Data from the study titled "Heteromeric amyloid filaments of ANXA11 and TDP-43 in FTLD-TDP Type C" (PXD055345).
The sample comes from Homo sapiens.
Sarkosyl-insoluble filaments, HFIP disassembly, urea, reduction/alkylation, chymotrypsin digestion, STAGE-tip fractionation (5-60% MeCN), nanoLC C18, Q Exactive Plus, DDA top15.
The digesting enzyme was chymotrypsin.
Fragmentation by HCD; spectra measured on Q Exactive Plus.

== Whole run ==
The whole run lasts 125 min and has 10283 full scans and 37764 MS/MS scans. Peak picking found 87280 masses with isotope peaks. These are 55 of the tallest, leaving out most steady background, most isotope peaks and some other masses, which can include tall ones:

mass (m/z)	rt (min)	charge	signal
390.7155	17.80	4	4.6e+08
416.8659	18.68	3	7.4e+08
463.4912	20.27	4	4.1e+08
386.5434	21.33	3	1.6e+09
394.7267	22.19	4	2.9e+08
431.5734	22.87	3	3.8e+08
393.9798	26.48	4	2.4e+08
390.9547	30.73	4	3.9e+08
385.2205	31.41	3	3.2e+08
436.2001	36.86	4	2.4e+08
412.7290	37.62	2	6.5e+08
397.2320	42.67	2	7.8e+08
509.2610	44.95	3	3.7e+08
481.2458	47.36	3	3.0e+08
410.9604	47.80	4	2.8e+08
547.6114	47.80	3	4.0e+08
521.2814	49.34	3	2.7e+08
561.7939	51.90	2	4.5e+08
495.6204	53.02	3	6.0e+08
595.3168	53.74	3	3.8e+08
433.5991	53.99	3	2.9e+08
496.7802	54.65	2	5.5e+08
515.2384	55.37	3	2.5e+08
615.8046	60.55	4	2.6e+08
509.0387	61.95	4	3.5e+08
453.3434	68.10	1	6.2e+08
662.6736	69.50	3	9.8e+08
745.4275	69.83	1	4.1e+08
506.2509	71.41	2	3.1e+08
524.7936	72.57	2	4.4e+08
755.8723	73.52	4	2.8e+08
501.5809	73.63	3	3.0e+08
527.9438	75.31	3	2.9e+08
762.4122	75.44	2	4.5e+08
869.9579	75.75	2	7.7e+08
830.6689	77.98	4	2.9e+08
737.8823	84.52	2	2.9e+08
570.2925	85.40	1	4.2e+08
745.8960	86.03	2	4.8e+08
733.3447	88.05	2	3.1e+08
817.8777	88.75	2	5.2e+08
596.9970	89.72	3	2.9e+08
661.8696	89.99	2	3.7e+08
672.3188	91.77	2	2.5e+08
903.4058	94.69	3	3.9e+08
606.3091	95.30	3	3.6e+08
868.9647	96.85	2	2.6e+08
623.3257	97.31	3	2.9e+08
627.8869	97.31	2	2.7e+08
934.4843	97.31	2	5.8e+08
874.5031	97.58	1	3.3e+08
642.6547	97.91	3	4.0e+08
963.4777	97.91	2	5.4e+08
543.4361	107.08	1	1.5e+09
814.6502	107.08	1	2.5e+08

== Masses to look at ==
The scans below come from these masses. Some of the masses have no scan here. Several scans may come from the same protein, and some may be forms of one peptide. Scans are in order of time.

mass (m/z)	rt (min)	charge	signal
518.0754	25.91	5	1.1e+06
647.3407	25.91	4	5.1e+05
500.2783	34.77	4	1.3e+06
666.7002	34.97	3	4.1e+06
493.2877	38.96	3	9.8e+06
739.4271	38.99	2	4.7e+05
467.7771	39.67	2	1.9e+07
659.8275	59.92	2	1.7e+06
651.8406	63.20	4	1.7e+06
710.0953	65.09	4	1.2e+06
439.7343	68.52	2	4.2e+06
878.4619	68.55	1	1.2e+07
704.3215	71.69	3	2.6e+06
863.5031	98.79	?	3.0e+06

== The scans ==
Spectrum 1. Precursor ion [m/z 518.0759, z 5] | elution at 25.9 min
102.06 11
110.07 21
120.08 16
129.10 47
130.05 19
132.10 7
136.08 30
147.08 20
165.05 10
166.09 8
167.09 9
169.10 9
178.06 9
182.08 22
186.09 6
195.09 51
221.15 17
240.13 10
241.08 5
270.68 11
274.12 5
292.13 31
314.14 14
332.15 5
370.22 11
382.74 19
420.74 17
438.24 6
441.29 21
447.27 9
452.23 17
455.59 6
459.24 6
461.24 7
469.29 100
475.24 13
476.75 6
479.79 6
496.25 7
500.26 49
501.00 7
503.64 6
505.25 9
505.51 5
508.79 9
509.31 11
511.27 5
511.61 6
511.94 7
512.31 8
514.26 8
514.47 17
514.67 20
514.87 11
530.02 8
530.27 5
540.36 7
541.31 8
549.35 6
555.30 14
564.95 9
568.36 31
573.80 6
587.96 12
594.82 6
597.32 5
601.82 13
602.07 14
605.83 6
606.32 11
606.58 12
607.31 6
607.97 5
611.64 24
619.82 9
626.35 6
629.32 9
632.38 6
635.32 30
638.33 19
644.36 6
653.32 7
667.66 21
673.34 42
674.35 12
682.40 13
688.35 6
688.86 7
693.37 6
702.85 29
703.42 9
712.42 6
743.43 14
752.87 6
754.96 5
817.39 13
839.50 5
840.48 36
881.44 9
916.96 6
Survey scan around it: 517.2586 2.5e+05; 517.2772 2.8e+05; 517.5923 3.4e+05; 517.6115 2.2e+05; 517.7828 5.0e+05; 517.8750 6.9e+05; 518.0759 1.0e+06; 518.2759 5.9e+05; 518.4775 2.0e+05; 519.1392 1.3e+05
Possible peptides:
- VRGGVVNAAKEEHETDEKRGKIY at M+1	confident, 99%
Protein: U2 snRNP-associated SURP motif-containing protein (U2SURP, O15042)
Peak assignments:
102.06 → immonium E
110.07 → immonium H
120.08 → b2-NH3++
136.08 → immonium Y
182.08 → y1+
370.22 → b4+
382.74 → y6++
441.29 → a5+
447.27 → y7++
459.24 → y11+++
469.29 → b5+
514.47 → parent-NH3^5
514.67 → parent-NH3^5 isotope
514.87 → parent-NH3^5 2nd isotope
540.36 → a6+
541.31 → b11++
555.30 → y9++
564.95 → b16+++
568.36 → b6+
587.96 → y14+++
597.32 → b12-NH3++
605.83 → b12++
607.97 → b17+++
611.64 → y15+++
619.82 → y10++
635.32 → y16+++
673.34 → y17+++
674.35 → b13++
682.40 → b7+
688.35 → y11++
688.86 → y11++ isotope
752.87 → y12++
817.39 → y13++
881.44 → y14++
916.96 → y15++

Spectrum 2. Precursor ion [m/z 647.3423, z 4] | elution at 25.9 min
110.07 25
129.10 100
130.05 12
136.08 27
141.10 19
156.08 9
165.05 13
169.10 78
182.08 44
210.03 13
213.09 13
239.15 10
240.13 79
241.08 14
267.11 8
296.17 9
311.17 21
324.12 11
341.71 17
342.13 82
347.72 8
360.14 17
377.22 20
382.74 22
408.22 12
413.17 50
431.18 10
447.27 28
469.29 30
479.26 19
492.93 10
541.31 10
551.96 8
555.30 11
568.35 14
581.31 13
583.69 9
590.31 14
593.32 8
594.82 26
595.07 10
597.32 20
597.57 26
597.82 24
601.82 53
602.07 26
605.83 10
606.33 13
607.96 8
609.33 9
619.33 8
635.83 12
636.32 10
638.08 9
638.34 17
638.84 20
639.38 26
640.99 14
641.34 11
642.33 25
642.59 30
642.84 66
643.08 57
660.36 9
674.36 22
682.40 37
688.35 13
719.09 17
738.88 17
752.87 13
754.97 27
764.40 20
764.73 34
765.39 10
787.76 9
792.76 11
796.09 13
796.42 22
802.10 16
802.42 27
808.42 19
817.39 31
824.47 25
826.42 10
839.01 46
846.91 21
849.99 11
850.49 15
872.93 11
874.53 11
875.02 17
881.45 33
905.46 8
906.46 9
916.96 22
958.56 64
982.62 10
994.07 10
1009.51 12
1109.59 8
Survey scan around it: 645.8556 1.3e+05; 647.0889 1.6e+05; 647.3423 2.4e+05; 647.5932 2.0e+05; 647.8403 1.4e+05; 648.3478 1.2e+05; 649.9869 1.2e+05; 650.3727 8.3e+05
Possible peptides:
- VRGGVVNAAKEEHETDEKRGKIY at M+1	confident, 99%
Protein: U2 snRNP-associated SURP motif-containing protein (U2SURP, O15042)
Peak assignments:
110.07 → immonium H
136.08 → immonium Y
182.08 → y1+
239.15 → b2-NH3+
296.17 → b3-NH3+
341.71 → b7++
377.22 → b8++
382.74 → y6++
447.27 → y7++
469.29 → b5+
492.93 → b14+++
541.31 → b11++
555.30 → y9++
568.35 → b6+
597.32 → b12-NH3++
597.82 → b12-NH3++ isotope
605.83 → b12++
606.33 → b12++ isotope
607.96 → b17+++
642.59 → parent-H2O++++
642.84 → parent-NH3++++
643.08 → parent-NH3++++ isotope
674.36 → b13++
682.40 → b7+
688.35 → y11++
738.88 → b14++
752.87 → y12++
764.40 → b21+++
802.10 → b22+++
817.39 → y13++
824.47 → b9+
846.91 → b16++
872.93 → y14-NH3++
881.45 → y14++
916.96 → y15++
1009.51 → y17++
1109.59 → y9+

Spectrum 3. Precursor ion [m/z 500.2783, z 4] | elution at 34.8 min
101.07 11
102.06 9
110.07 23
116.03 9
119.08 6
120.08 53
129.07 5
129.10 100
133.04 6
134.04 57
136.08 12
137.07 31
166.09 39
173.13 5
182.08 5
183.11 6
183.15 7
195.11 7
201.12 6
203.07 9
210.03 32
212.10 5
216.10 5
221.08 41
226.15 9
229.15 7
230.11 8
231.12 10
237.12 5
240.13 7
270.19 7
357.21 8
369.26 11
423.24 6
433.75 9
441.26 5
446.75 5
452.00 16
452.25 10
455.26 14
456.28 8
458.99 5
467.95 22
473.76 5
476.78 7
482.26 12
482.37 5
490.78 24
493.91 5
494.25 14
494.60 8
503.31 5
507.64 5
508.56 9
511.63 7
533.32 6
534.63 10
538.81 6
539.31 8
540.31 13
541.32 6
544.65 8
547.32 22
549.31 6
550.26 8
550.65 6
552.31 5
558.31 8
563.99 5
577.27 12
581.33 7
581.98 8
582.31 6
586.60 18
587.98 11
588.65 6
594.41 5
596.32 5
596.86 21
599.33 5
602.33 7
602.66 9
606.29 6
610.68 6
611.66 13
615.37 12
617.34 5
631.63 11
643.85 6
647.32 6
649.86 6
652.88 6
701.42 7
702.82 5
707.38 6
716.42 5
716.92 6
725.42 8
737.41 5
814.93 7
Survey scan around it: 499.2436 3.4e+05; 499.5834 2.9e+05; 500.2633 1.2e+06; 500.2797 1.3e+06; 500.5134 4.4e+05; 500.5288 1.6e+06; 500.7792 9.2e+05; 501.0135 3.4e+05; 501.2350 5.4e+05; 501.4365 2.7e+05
Possible peptides:
- KVEKVTSHAIVKEVTQSD	confident, 99%
Protein: Neurofilament medium polypeptide (NEFM, P07197)
Peak assignments:
101.07 → immonium Q
102.06 → immonium E
110.07 → immonium H
116.03 → y1-H2O+
134.04 → y1+
203.07 → y2-H2O+
221.08 → y2+
357.21 → b3+
446.75 → b8-NH3++
455.26 → b8++
456.28 → VEKV internal
490.78 → b9++
538.81 → b10-NH3++
539.31 → b10-NH3++ isotope
547.32 → b10++
550.65 → b15+++
596.86 → b11++
716.42 → b13-H2O++
716.92 → b13-NH3++
725.42 → b13++

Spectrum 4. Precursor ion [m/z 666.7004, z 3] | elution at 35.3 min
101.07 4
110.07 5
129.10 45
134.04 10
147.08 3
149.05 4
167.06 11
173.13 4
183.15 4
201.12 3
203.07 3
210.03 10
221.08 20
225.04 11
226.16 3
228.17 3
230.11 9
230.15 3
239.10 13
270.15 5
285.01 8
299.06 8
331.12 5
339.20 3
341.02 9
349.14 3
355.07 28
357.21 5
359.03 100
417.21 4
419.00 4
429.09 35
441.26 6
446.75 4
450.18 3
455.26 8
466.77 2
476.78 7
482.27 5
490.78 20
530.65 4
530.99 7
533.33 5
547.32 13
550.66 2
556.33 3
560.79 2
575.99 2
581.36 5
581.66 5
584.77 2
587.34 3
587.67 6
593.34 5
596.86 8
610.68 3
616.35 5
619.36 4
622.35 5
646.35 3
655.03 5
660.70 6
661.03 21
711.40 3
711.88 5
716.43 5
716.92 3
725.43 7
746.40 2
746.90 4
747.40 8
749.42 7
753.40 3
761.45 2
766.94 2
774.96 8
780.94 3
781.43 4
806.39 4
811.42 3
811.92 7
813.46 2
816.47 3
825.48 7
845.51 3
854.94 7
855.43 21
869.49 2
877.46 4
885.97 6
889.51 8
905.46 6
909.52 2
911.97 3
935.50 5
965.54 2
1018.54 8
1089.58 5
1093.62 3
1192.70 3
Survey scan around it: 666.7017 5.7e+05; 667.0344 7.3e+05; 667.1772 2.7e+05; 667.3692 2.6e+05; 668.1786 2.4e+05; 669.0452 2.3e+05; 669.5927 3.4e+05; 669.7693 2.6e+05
Same neutral mass as scan 3, at another charge. Recurring here: scan 3's b3+, b8++, b9++, b10++, b11++, b13++, y1+ and y2+.
Possible peptides:
- KVEKVTSHAIVKEVTQSD	confident, 99%
Protein: Neurofilament medium polypeptide (NEFM, P07197)
Peak assignments:
101.07 → immonium Q
110.07 → immonium H
134.04 → y1+
203.07 → y2-H2O+
221.08 → y2+
228.17 → b2+
331.12 → y3-H2O+
339.20 → b3-H2O+
349.14 → y3+
357.21 → b3+
446.75 → b8-NH3++
450.18 → y4+
455.26 → b8++
482.27 → b9-NH3++
490.78 → b9++
547.32 → b10++
596.86 → b11++
660.70 → parent-H2O+++
661.03 → parent-NH3+++
716.43 → b13-H2O++
716.92 → b13-NH3++
725.43 → b13++
774.96 → b14++
806.39 → y7+
816.47 → b15-H2O++
825.48 → b15++
885.97 → y16++
889.51 → b16++
905.46 → y8+
909.52 → b8+
935.50 → y17++
1018.54 → y9+
1089.58 → y10+
1192.70 → b11+

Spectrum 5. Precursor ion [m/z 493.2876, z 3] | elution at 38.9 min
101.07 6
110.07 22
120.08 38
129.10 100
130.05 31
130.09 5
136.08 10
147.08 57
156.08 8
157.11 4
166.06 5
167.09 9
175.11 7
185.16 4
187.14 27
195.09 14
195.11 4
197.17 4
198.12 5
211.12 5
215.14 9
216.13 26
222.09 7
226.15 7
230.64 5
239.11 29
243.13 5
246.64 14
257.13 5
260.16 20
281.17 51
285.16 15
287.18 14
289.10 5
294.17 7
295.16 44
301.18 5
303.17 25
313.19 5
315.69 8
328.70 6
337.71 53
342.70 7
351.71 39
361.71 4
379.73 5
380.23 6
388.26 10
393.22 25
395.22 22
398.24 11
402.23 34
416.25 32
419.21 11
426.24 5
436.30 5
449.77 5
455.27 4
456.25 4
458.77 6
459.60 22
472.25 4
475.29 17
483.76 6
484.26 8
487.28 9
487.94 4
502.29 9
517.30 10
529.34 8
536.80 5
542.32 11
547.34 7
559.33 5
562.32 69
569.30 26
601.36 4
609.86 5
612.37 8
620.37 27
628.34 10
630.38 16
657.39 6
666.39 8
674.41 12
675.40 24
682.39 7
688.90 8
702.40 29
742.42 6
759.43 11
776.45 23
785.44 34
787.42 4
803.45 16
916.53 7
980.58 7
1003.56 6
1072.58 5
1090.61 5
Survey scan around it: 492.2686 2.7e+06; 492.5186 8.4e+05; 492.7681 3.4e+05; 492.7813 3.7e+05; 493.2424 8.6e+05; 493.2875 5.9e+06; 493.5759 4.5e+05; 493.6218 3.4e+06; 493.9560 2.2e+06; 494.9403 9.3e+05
Possible peptides:
- THRPPITISSKIQ	confident, 99%
Protein: Neurofilament medium polypeptide (NEFM, P07197)
Peak assignments:
101.07 → immonium Q
110.07 → immonium H
130.05 → y1-NH3+
147.08 → y1+
187.14 → IT-CO internal
195.11 → PP internal
198.12 → SK-H2O internal
211.12 → a2+
215.14 → IT internal
216.13 → SK internal
239.11 → b2+
243.13 → y2-NH3+
246.64 → b4++
260.16 → y2+
285.16 → SSK-H2O internal
294.17 → HR internal
295.16 → b5++
303.17 → SSK internal
342.70 → b6-H2O++
351.71 → b6++
379.73 → y7-H2O++
388.26 → y3+
393.22 → b7-H2O++
395.22 → b3+
402.23 → b7++
416.25 → ISSK internal
449.77 → b8-H2O++
458.77 → b8++
459.60 → y12+++
475.29 → y4+
487.28 → parent-H2O+++
502.29 → b9++
536.80 → b10-H2O++
542.32 → y10++
562.32 → y5+
609.86 → b11++
620.37 → y11++
657.39 → y6-H2O+
666.39 → b12++
674.41 → a6+
675.40 → y6+
688.90 → y12++
702.40 → b6+
776.45 → y7+
785.44 → b7-H2O+
803.45 → b7+
916.53 → b8+
1003.56 → b9+
1072.58 → b10-H2O+
1090.61 → b10+

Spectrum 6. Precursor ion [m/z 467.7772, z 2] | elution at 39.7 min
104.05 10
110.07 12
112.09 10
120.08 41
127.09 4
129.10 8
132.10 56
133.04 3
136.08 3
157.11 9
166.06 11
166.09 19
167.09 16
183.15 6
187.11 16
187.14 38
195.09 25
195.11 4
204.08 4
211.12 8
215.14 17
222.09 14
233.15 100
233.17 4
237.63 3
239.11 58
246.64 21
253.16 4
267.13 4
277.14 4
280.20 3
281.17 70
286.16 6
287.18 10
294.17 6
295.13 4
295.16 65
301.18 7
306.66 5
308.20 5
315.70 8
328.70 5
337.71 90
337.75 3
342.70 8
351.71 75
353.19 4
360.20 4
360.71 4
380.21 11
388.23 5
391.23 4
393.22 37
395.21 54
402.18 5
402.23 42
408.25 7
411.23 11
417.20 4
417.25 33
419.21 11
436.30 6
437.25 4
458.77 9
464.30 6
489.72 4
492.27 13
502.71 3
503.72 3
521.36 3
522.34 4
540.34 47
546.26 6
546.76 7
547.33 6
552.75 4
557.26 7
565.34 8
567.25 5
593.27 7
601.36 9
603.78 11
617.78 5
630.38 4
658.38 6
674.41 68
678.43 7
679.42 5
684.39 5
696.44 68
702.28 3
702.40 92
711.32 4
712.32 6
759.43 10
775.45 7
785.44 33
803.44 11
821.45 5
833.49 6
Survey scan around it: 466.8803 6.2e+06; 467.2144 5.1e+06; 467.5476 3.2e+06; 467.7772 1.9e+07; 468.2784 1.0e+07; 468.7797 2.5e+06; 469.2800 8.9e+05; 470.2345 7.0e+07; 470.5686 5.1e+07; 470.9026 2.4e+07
Relative to scan 5, this peptide measures about 543.30 Da lighter. The peaks in common include scan 5's b2+, b3+, b4++, b5++, b6+, b6++ and b7++. Moved by the same mass, divided by the ion's charge: that scan's y6+ to 132.10 (y1+ here), y7+ to 233.15 (y2+ here), y12++ to 417.25 (y7++ here).
Possible peptides:
- THRPPITI	confident, 99%
Protein: Neurofilament medium polypeptide (NEFM, P07197)
Peak assignments:
110.07 → immonium H
112.09 → immonium R-NH3
132.10 → y1+
195.11 → PP internal
211.12 → a2+
215.14 → y2-H2O+
233.15 → y2+
237.63 → b4-H2O++
239.11 → b2+
246.64 → b4++
286.16 → b5-H2O++
294.17 → HR internal
295.16 → b5++
308.20 → PPI internal
342.70 → b6-H2O++
351.71 → b6++
393.22 → b7-H2O++
395.21 → b3+
402.23 → b7++
408.25 → y7-H2O++
417.25 → y7++
458.77 → parent-H2O++
464.30 → RPPI internal
492.27 → b4+
540.34 → y5+
674.41 → a6+
678.43 → y6-H2O+
679.42 → y6-NH3+
696.44 → y6+
702.40 → b6+
785.44 → b7-H2O+
833.49 → y7+

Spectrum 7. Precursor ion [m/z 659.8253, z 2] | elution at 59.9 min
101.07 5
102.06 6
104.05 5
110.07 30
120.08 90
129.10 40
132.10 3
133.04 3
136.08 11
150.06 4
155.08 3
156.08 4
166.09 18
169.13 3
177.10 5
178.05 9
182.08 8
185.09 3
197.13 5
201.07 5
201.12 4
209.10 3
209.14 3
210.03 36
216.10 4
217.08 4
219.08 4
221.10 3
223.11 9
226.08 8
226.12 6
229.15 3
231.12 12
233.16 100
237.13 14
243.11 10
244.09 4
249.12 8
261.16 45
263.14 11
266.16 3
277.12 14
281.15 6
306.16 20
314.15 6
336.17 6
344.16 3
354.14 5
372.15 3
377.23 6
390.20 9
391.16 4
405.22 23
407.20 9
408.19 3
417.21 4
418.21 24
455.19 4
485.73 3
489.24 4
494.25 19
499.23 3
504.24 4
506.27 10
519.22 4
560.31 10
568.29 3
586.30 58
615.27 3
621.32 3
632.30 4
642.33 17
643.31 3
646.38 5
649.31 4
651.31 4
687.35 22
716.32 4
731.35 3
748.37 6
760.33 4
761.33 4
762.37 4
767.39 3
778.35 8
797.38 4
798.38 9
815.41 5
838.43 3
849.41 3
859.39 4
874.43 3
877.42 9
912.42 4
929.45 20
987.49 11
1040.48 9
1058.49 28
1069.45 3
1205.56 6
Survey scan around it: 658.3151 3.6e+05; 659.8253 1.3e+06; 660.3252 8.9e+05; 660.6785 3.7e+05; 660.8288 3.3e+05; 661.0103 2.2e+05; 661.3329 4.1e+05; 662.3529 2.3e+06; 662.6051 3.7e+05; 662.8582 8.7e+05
Possible peptides:
- LFENQTPAHVY	confident, 99%
Protein: U2 snRNP-associated SURP motif-containing protein (U2SURP, O15042)
Peak assignments:
101.07 → immonium Q
102.06 → immonium E
110.07 → immonium H
120.08 → immonium F
136.08 → immonium Y
182.08 → y1+
209.10 → AH internal
209.14 → HV-CO internal
216.10 → EN-CO internal
226.08 → EN-H2O internal
233.16 → a2+
237.13 → HV internal
243.11 → NQ internal
244.09 → EN internal
249.12 → FE-CO internal
261.16 → b2+
263.14 → y2-H2O+
277.12 → FE internal
281.15 → y2+
306.16 → PAH internal
344.16 → NQT internal
390.20 → b3+
391.16 → FEN internal
405.22 → PAHV internal
407.20 → TPAH internal
418.21 → y3+
489.24 → y4+
586.30 → y5+
615.27 → b5-NH3+
632.30 → b5+
651.31 → parent-NH3++
687.35 → y6+
716.32 → b6-NH3+
798.38 → y7-NH3+
815.41 → y7+
912.42 → y8-NH3+
929.45 → y8+
1040.48 → y9-H2O+
1058.49 → y9+
1205.56 → y10+

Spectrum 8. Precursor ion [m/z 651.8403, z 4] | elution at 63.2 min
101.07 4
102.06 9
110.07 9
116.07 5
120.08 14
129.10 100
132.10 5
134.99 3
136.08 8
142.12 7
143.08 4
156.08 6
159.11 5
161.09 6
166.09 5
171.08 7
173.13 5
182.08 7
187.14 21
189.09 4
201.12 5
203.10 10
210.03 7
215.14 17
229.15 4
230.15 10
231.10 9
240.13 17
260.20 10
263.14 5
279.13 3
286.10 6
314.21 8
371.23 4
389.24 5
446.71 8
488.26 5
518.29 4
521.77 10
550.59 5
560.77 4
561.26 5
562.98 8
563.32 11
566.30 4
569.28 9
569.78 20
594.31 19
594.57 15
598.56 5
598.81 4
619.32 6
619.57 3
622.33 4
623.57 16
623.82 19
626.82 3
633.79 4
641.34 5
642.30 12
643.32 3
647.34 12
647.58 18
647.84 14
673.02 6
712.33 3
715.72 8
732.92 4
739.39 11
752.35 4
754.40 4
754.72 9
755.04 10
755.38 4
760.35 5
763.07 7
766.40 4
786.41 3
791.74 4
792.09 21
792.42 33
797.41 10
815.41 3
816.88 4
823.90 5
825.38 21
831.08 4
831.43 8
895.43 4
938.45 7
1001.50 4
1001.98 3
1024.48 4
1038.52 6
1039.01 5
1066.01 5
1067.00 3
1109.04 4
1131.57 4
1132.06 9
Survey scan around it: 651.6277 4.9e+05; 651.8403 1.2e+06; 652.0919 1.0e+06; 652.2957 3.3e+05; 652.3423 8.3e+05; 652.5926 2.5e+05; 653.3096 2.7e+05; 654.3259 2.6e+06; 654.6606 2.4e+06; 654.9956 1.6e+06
Possible peptides:
- ITKSVTVTQKVEEHEETFEEKL	confident, 99%
Protein: Neurofilament medium polypeptide (NEFM, P07197)
Peak assignments:
101.07 → immonium Q
102.06 → immonium E
110.07 → immonium H
120.08 → immonium F
132.10 → y1+
187.14 → a2+
215.14 → b2+
260.20 → y2+
371.23 → y3-H2O+
389.24 → y3+
518.29 → y4+
623.57 → y21++++
623.82 → y21++++ isotope
647.34 → b17+++
647.58 → parent-NH3++++
647.84 → parent-NH3++++ isotope
754.72 → y19+++
766.40 → y6+
797.41 → y20+++
823.90 → y13++
831.08 → y21+++
831.43 → y21+++ isotope
895.43 → y7+
938.45 → y15++
1024.48 → y8+
1038.52 → y17++
1131.57 → y19++
1132.06 → y19++ isotope

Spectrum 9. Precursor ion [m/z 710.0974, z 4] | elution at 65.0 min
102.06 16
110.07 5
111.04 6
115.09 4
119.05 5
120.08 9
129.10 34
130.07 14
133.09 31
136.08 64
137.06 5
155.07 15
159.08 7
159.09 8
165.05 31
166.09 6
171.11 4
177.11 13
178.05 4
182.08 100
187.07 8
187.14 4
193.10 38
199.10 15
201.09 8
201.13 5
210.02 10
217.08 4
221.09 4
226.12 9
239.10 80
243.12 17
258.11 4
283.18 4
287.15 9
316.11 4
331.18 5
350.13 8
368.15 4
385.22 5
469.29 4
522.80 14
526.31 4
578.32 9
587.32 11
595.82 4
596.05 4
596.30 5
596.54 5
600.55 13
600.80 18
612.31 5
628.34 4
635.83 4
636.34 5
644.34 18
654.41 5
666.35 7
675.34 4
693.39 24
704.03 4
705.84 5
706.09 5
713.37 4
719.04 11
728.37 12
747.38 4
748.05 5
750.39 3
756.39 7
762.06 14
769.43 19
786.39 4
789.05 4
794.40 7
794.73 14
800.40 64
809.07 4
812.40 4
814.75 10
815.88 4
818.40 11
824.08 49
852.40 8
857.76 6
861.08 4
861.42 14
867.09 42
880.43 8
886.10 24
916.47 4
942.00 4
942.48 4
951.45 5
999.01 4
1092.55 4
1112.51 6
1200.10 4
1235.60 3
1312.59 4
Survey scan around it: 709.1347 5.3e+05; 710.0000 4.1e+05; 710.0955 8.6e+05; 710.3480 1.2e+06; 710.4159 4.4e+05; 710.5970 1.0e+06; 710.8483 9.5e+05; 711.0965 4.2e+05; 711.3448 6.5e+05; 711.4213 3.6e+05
Possible peptides:
- RAAGIGKDFKENPNLRDNWTDAEGY	confident, 99%
Protein: Serine/threonine-protein kinase PRP4 homolog (PRP4K, Q13523)
Peak assignments:
102.06 → immonium E
120.08 → immonium F
136.08 → immonium Y
159.08 → DA-CO internal
159.09 → immonium W
171.11 → GI internal
182.08 → y1+
187.07 → DA internal
201.09 → AE internal
217.08 → TD internal
221.09 → y2-H2O+
239.10 → y2+
258.11 → AEG internal
316.11 → DAE internal
350.13 → y3-H2O+
368.15 → y3+
385.22 → b8++
469.29 → b5+
522.80 → b10++
526.31 → b6+
578.32 → b11-H2O++
587.32 → b11++
628.34 → b17+++
635.83 → b12-NH3++
636.34 → b12-NH3++ isotope
644.34 → b12++
654.41 → b7+
666.35 → b18+++
705.84 → parent-NH3++++
706.09 → parent-NH3++++ isotope
728.37 → b19+++
762.06 → b20+++
769.43 → b8+
800.40 → b21+++
824.08 → b22+++
867.09 → b23+++
886.10 → b24+++
942.00 → b17++
999.01 → b18++
1200.10 → b21++

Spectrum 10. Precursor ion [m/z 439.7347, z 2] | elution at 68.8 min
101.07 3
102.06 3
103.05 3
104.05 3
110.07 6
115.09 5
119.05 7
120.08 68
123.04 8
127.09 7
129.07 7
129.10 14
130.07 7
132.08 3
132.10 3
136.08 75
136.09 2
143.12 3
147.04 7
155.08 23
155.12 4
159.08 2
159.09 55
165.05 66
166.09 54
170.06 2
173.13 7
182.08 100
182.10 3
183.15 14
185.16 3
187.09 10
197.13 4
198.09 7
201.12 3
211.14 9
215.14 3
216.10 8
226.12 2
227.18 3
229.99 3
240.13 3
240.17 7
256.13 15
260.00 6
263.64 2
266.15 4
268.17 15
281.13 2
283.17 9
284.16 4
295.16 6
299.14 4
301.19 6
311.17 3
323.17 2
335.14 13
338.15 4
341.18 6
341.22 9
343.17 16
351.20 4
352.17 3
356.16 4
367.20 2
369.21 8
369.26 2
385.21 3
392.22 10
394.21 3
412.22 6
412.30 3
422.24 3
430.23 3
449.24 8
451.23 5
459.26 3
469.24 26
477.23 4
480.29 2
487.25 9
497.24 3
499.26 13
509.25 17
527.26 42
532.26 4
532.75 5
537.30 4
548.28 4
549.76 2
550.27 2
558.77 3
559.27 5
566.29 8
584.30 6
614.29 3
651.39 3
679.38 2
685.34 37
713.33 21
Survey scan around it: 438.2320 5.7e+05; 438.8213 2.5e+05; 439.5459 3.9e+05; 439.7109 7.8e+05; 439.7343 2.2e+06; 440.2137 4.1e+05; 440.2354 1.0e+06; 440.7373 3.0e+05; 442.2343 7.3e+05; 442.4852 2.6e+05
Possible peptides:
- AGSITGPLY	confident, 98%
Protein: Neurofilament medium polypeptide (NEFM, P07197)
Peak assignments:
101.07 → a2+
129.07 → b2+
136.08 → immonium Y
182.08 → y1+
198.09 → b3-H2O+
216.10 → b3+
256.13 → TGP internal
268.17 → GPL internal
295.16 → y2+
311.17 → b4-H2O+
369.21 → ITGP internal
392.22 → y3+
412.22 → b5-H2O+
430.23 → b5+
449.24 → y4+
459.26 → a6+
469.24 → b6-H2O+
487.25 → b6+
566.29 → b7-H2O+
584.30 → b7+
679.38 → b8-H2O+

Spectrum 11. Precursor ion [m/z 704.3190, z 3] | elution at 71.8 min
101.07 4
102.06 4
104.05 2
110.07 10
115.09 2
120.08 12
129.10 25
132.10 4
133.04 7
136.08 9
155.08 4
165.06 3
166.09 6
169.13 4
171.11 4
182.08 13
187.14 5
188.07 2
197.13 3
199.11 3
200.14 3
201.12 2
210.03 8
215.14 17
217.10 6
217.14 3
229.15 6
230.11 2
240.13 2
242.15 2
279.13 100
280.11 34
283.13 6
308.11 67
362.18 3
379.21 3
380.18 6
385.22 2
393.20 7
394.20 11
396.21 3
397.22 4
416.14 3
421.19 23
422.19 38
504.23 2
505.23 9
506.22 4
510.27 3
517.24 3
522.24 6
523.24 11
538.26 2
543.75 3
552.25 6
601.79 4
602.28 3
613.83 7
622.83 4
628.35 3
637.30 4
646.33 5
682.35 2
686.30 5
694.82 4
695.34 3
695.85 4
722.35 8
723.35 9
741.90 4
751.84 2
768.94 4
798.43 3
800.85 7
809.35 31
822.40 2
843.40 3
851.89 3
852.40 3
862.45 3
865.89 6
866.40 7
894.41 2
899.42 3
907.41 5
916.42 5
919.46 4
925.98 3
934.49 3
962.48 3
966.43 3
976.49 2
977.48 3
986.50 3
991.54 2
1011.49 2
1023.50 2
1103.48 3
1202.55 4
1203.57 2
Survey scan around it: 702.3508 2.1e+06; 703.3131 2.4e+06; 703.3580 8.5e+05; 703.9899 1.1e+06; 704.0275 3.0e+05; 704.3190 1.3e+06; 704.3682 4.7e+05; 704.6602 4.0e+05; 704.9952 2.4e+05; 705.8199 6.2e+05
Possible peptides:
- KLC[Carbamidomethyl]DFGSASHVADNDITPY at M+1	fairly confident, 90%
Protein: Serine/threonine-protein kinase PRP4 homolog (PRP4K, Q13523)
Peak assignments:
110.07 → immonium H
120.08 → immonium F
133.04 → immonium C(cam)
136.08 → immonium Y
182.08 → y1+
279.13 → y2+
380.18 → y3+
416.14 → ADND internal
517.24 → b4+
552.25 → b10++
637.30 → b12++
686.30 → b13-NH3++
694.82 → b13++
751.84 → b14++
809.35 → b15++
865.89 → b16++
866.40 → b16++ isotope
907.41 → b17-H2O++
916.42 → b17++
966.43 → b9+

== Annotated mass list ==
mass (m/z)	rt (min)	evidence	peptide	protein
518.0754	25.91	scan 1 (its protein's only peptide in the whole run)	VRGGVVNAAKEEHETDEKRGKIY at M+1	U2SURP (rests on one peptide)
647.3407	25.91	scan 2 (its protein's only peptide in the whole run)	VRGGVVNAAKEEHETDEKRGKIY at M+1	U2SURP (rests on one peptide)
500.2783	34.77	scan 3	KVEKVTSHAIVKEVTQSD	NEFM
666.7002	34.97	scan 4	KVEKVTSHAIVKEVTQSD	NEFM
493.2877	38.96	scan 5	THRPPITISSKIQ	NEFM
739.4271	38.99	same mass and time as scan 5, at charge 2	THRPPITISSKIQ	NEFM
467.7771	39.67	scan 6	THRPPITI	NEFM
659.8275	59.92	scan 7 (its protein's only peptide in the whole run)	LFENQTPAHVY	U2SURP (rests on one peptide)
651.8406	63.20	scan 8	ITKSVTVTQKVEEHEETFEEKL	NEFM
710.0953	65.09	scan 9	RAAGIGKDFKENPNLRDNWTDAEGY	PRP4K
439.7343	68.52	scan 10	AGSITGPLY	NEFM
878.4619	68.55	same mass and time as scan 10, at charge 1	AGSITGPLY	NEFM
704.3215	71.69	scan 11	KLC[Carbamidomethyl]DFGSASHVADNDITPY at M+1	PRP4K
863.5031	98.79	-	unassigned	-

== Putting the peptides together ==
- Scans 1, 2 and 7: 2 peptides of U2 snRNP-associated SURP motif-containing protein (U2SURP, O15042). These scans cover residues 136-158 and 462-472 of its 1029 residues.
- Scans 3, 4, 5, 6, 8 and 10: 5 peptides of Neurofilament medium polypeptide (NEFM, P07197). These scans cover residues 416-437, 873-894 and 899-916 of its 916 residues.
- Scans 9 and 11: 2 peptides of Serine/threonine-protein kinase PRP4 homolog (PRP4K, Q13523). These scans cover residues 650-674 and 831-849 of its 1007 residues.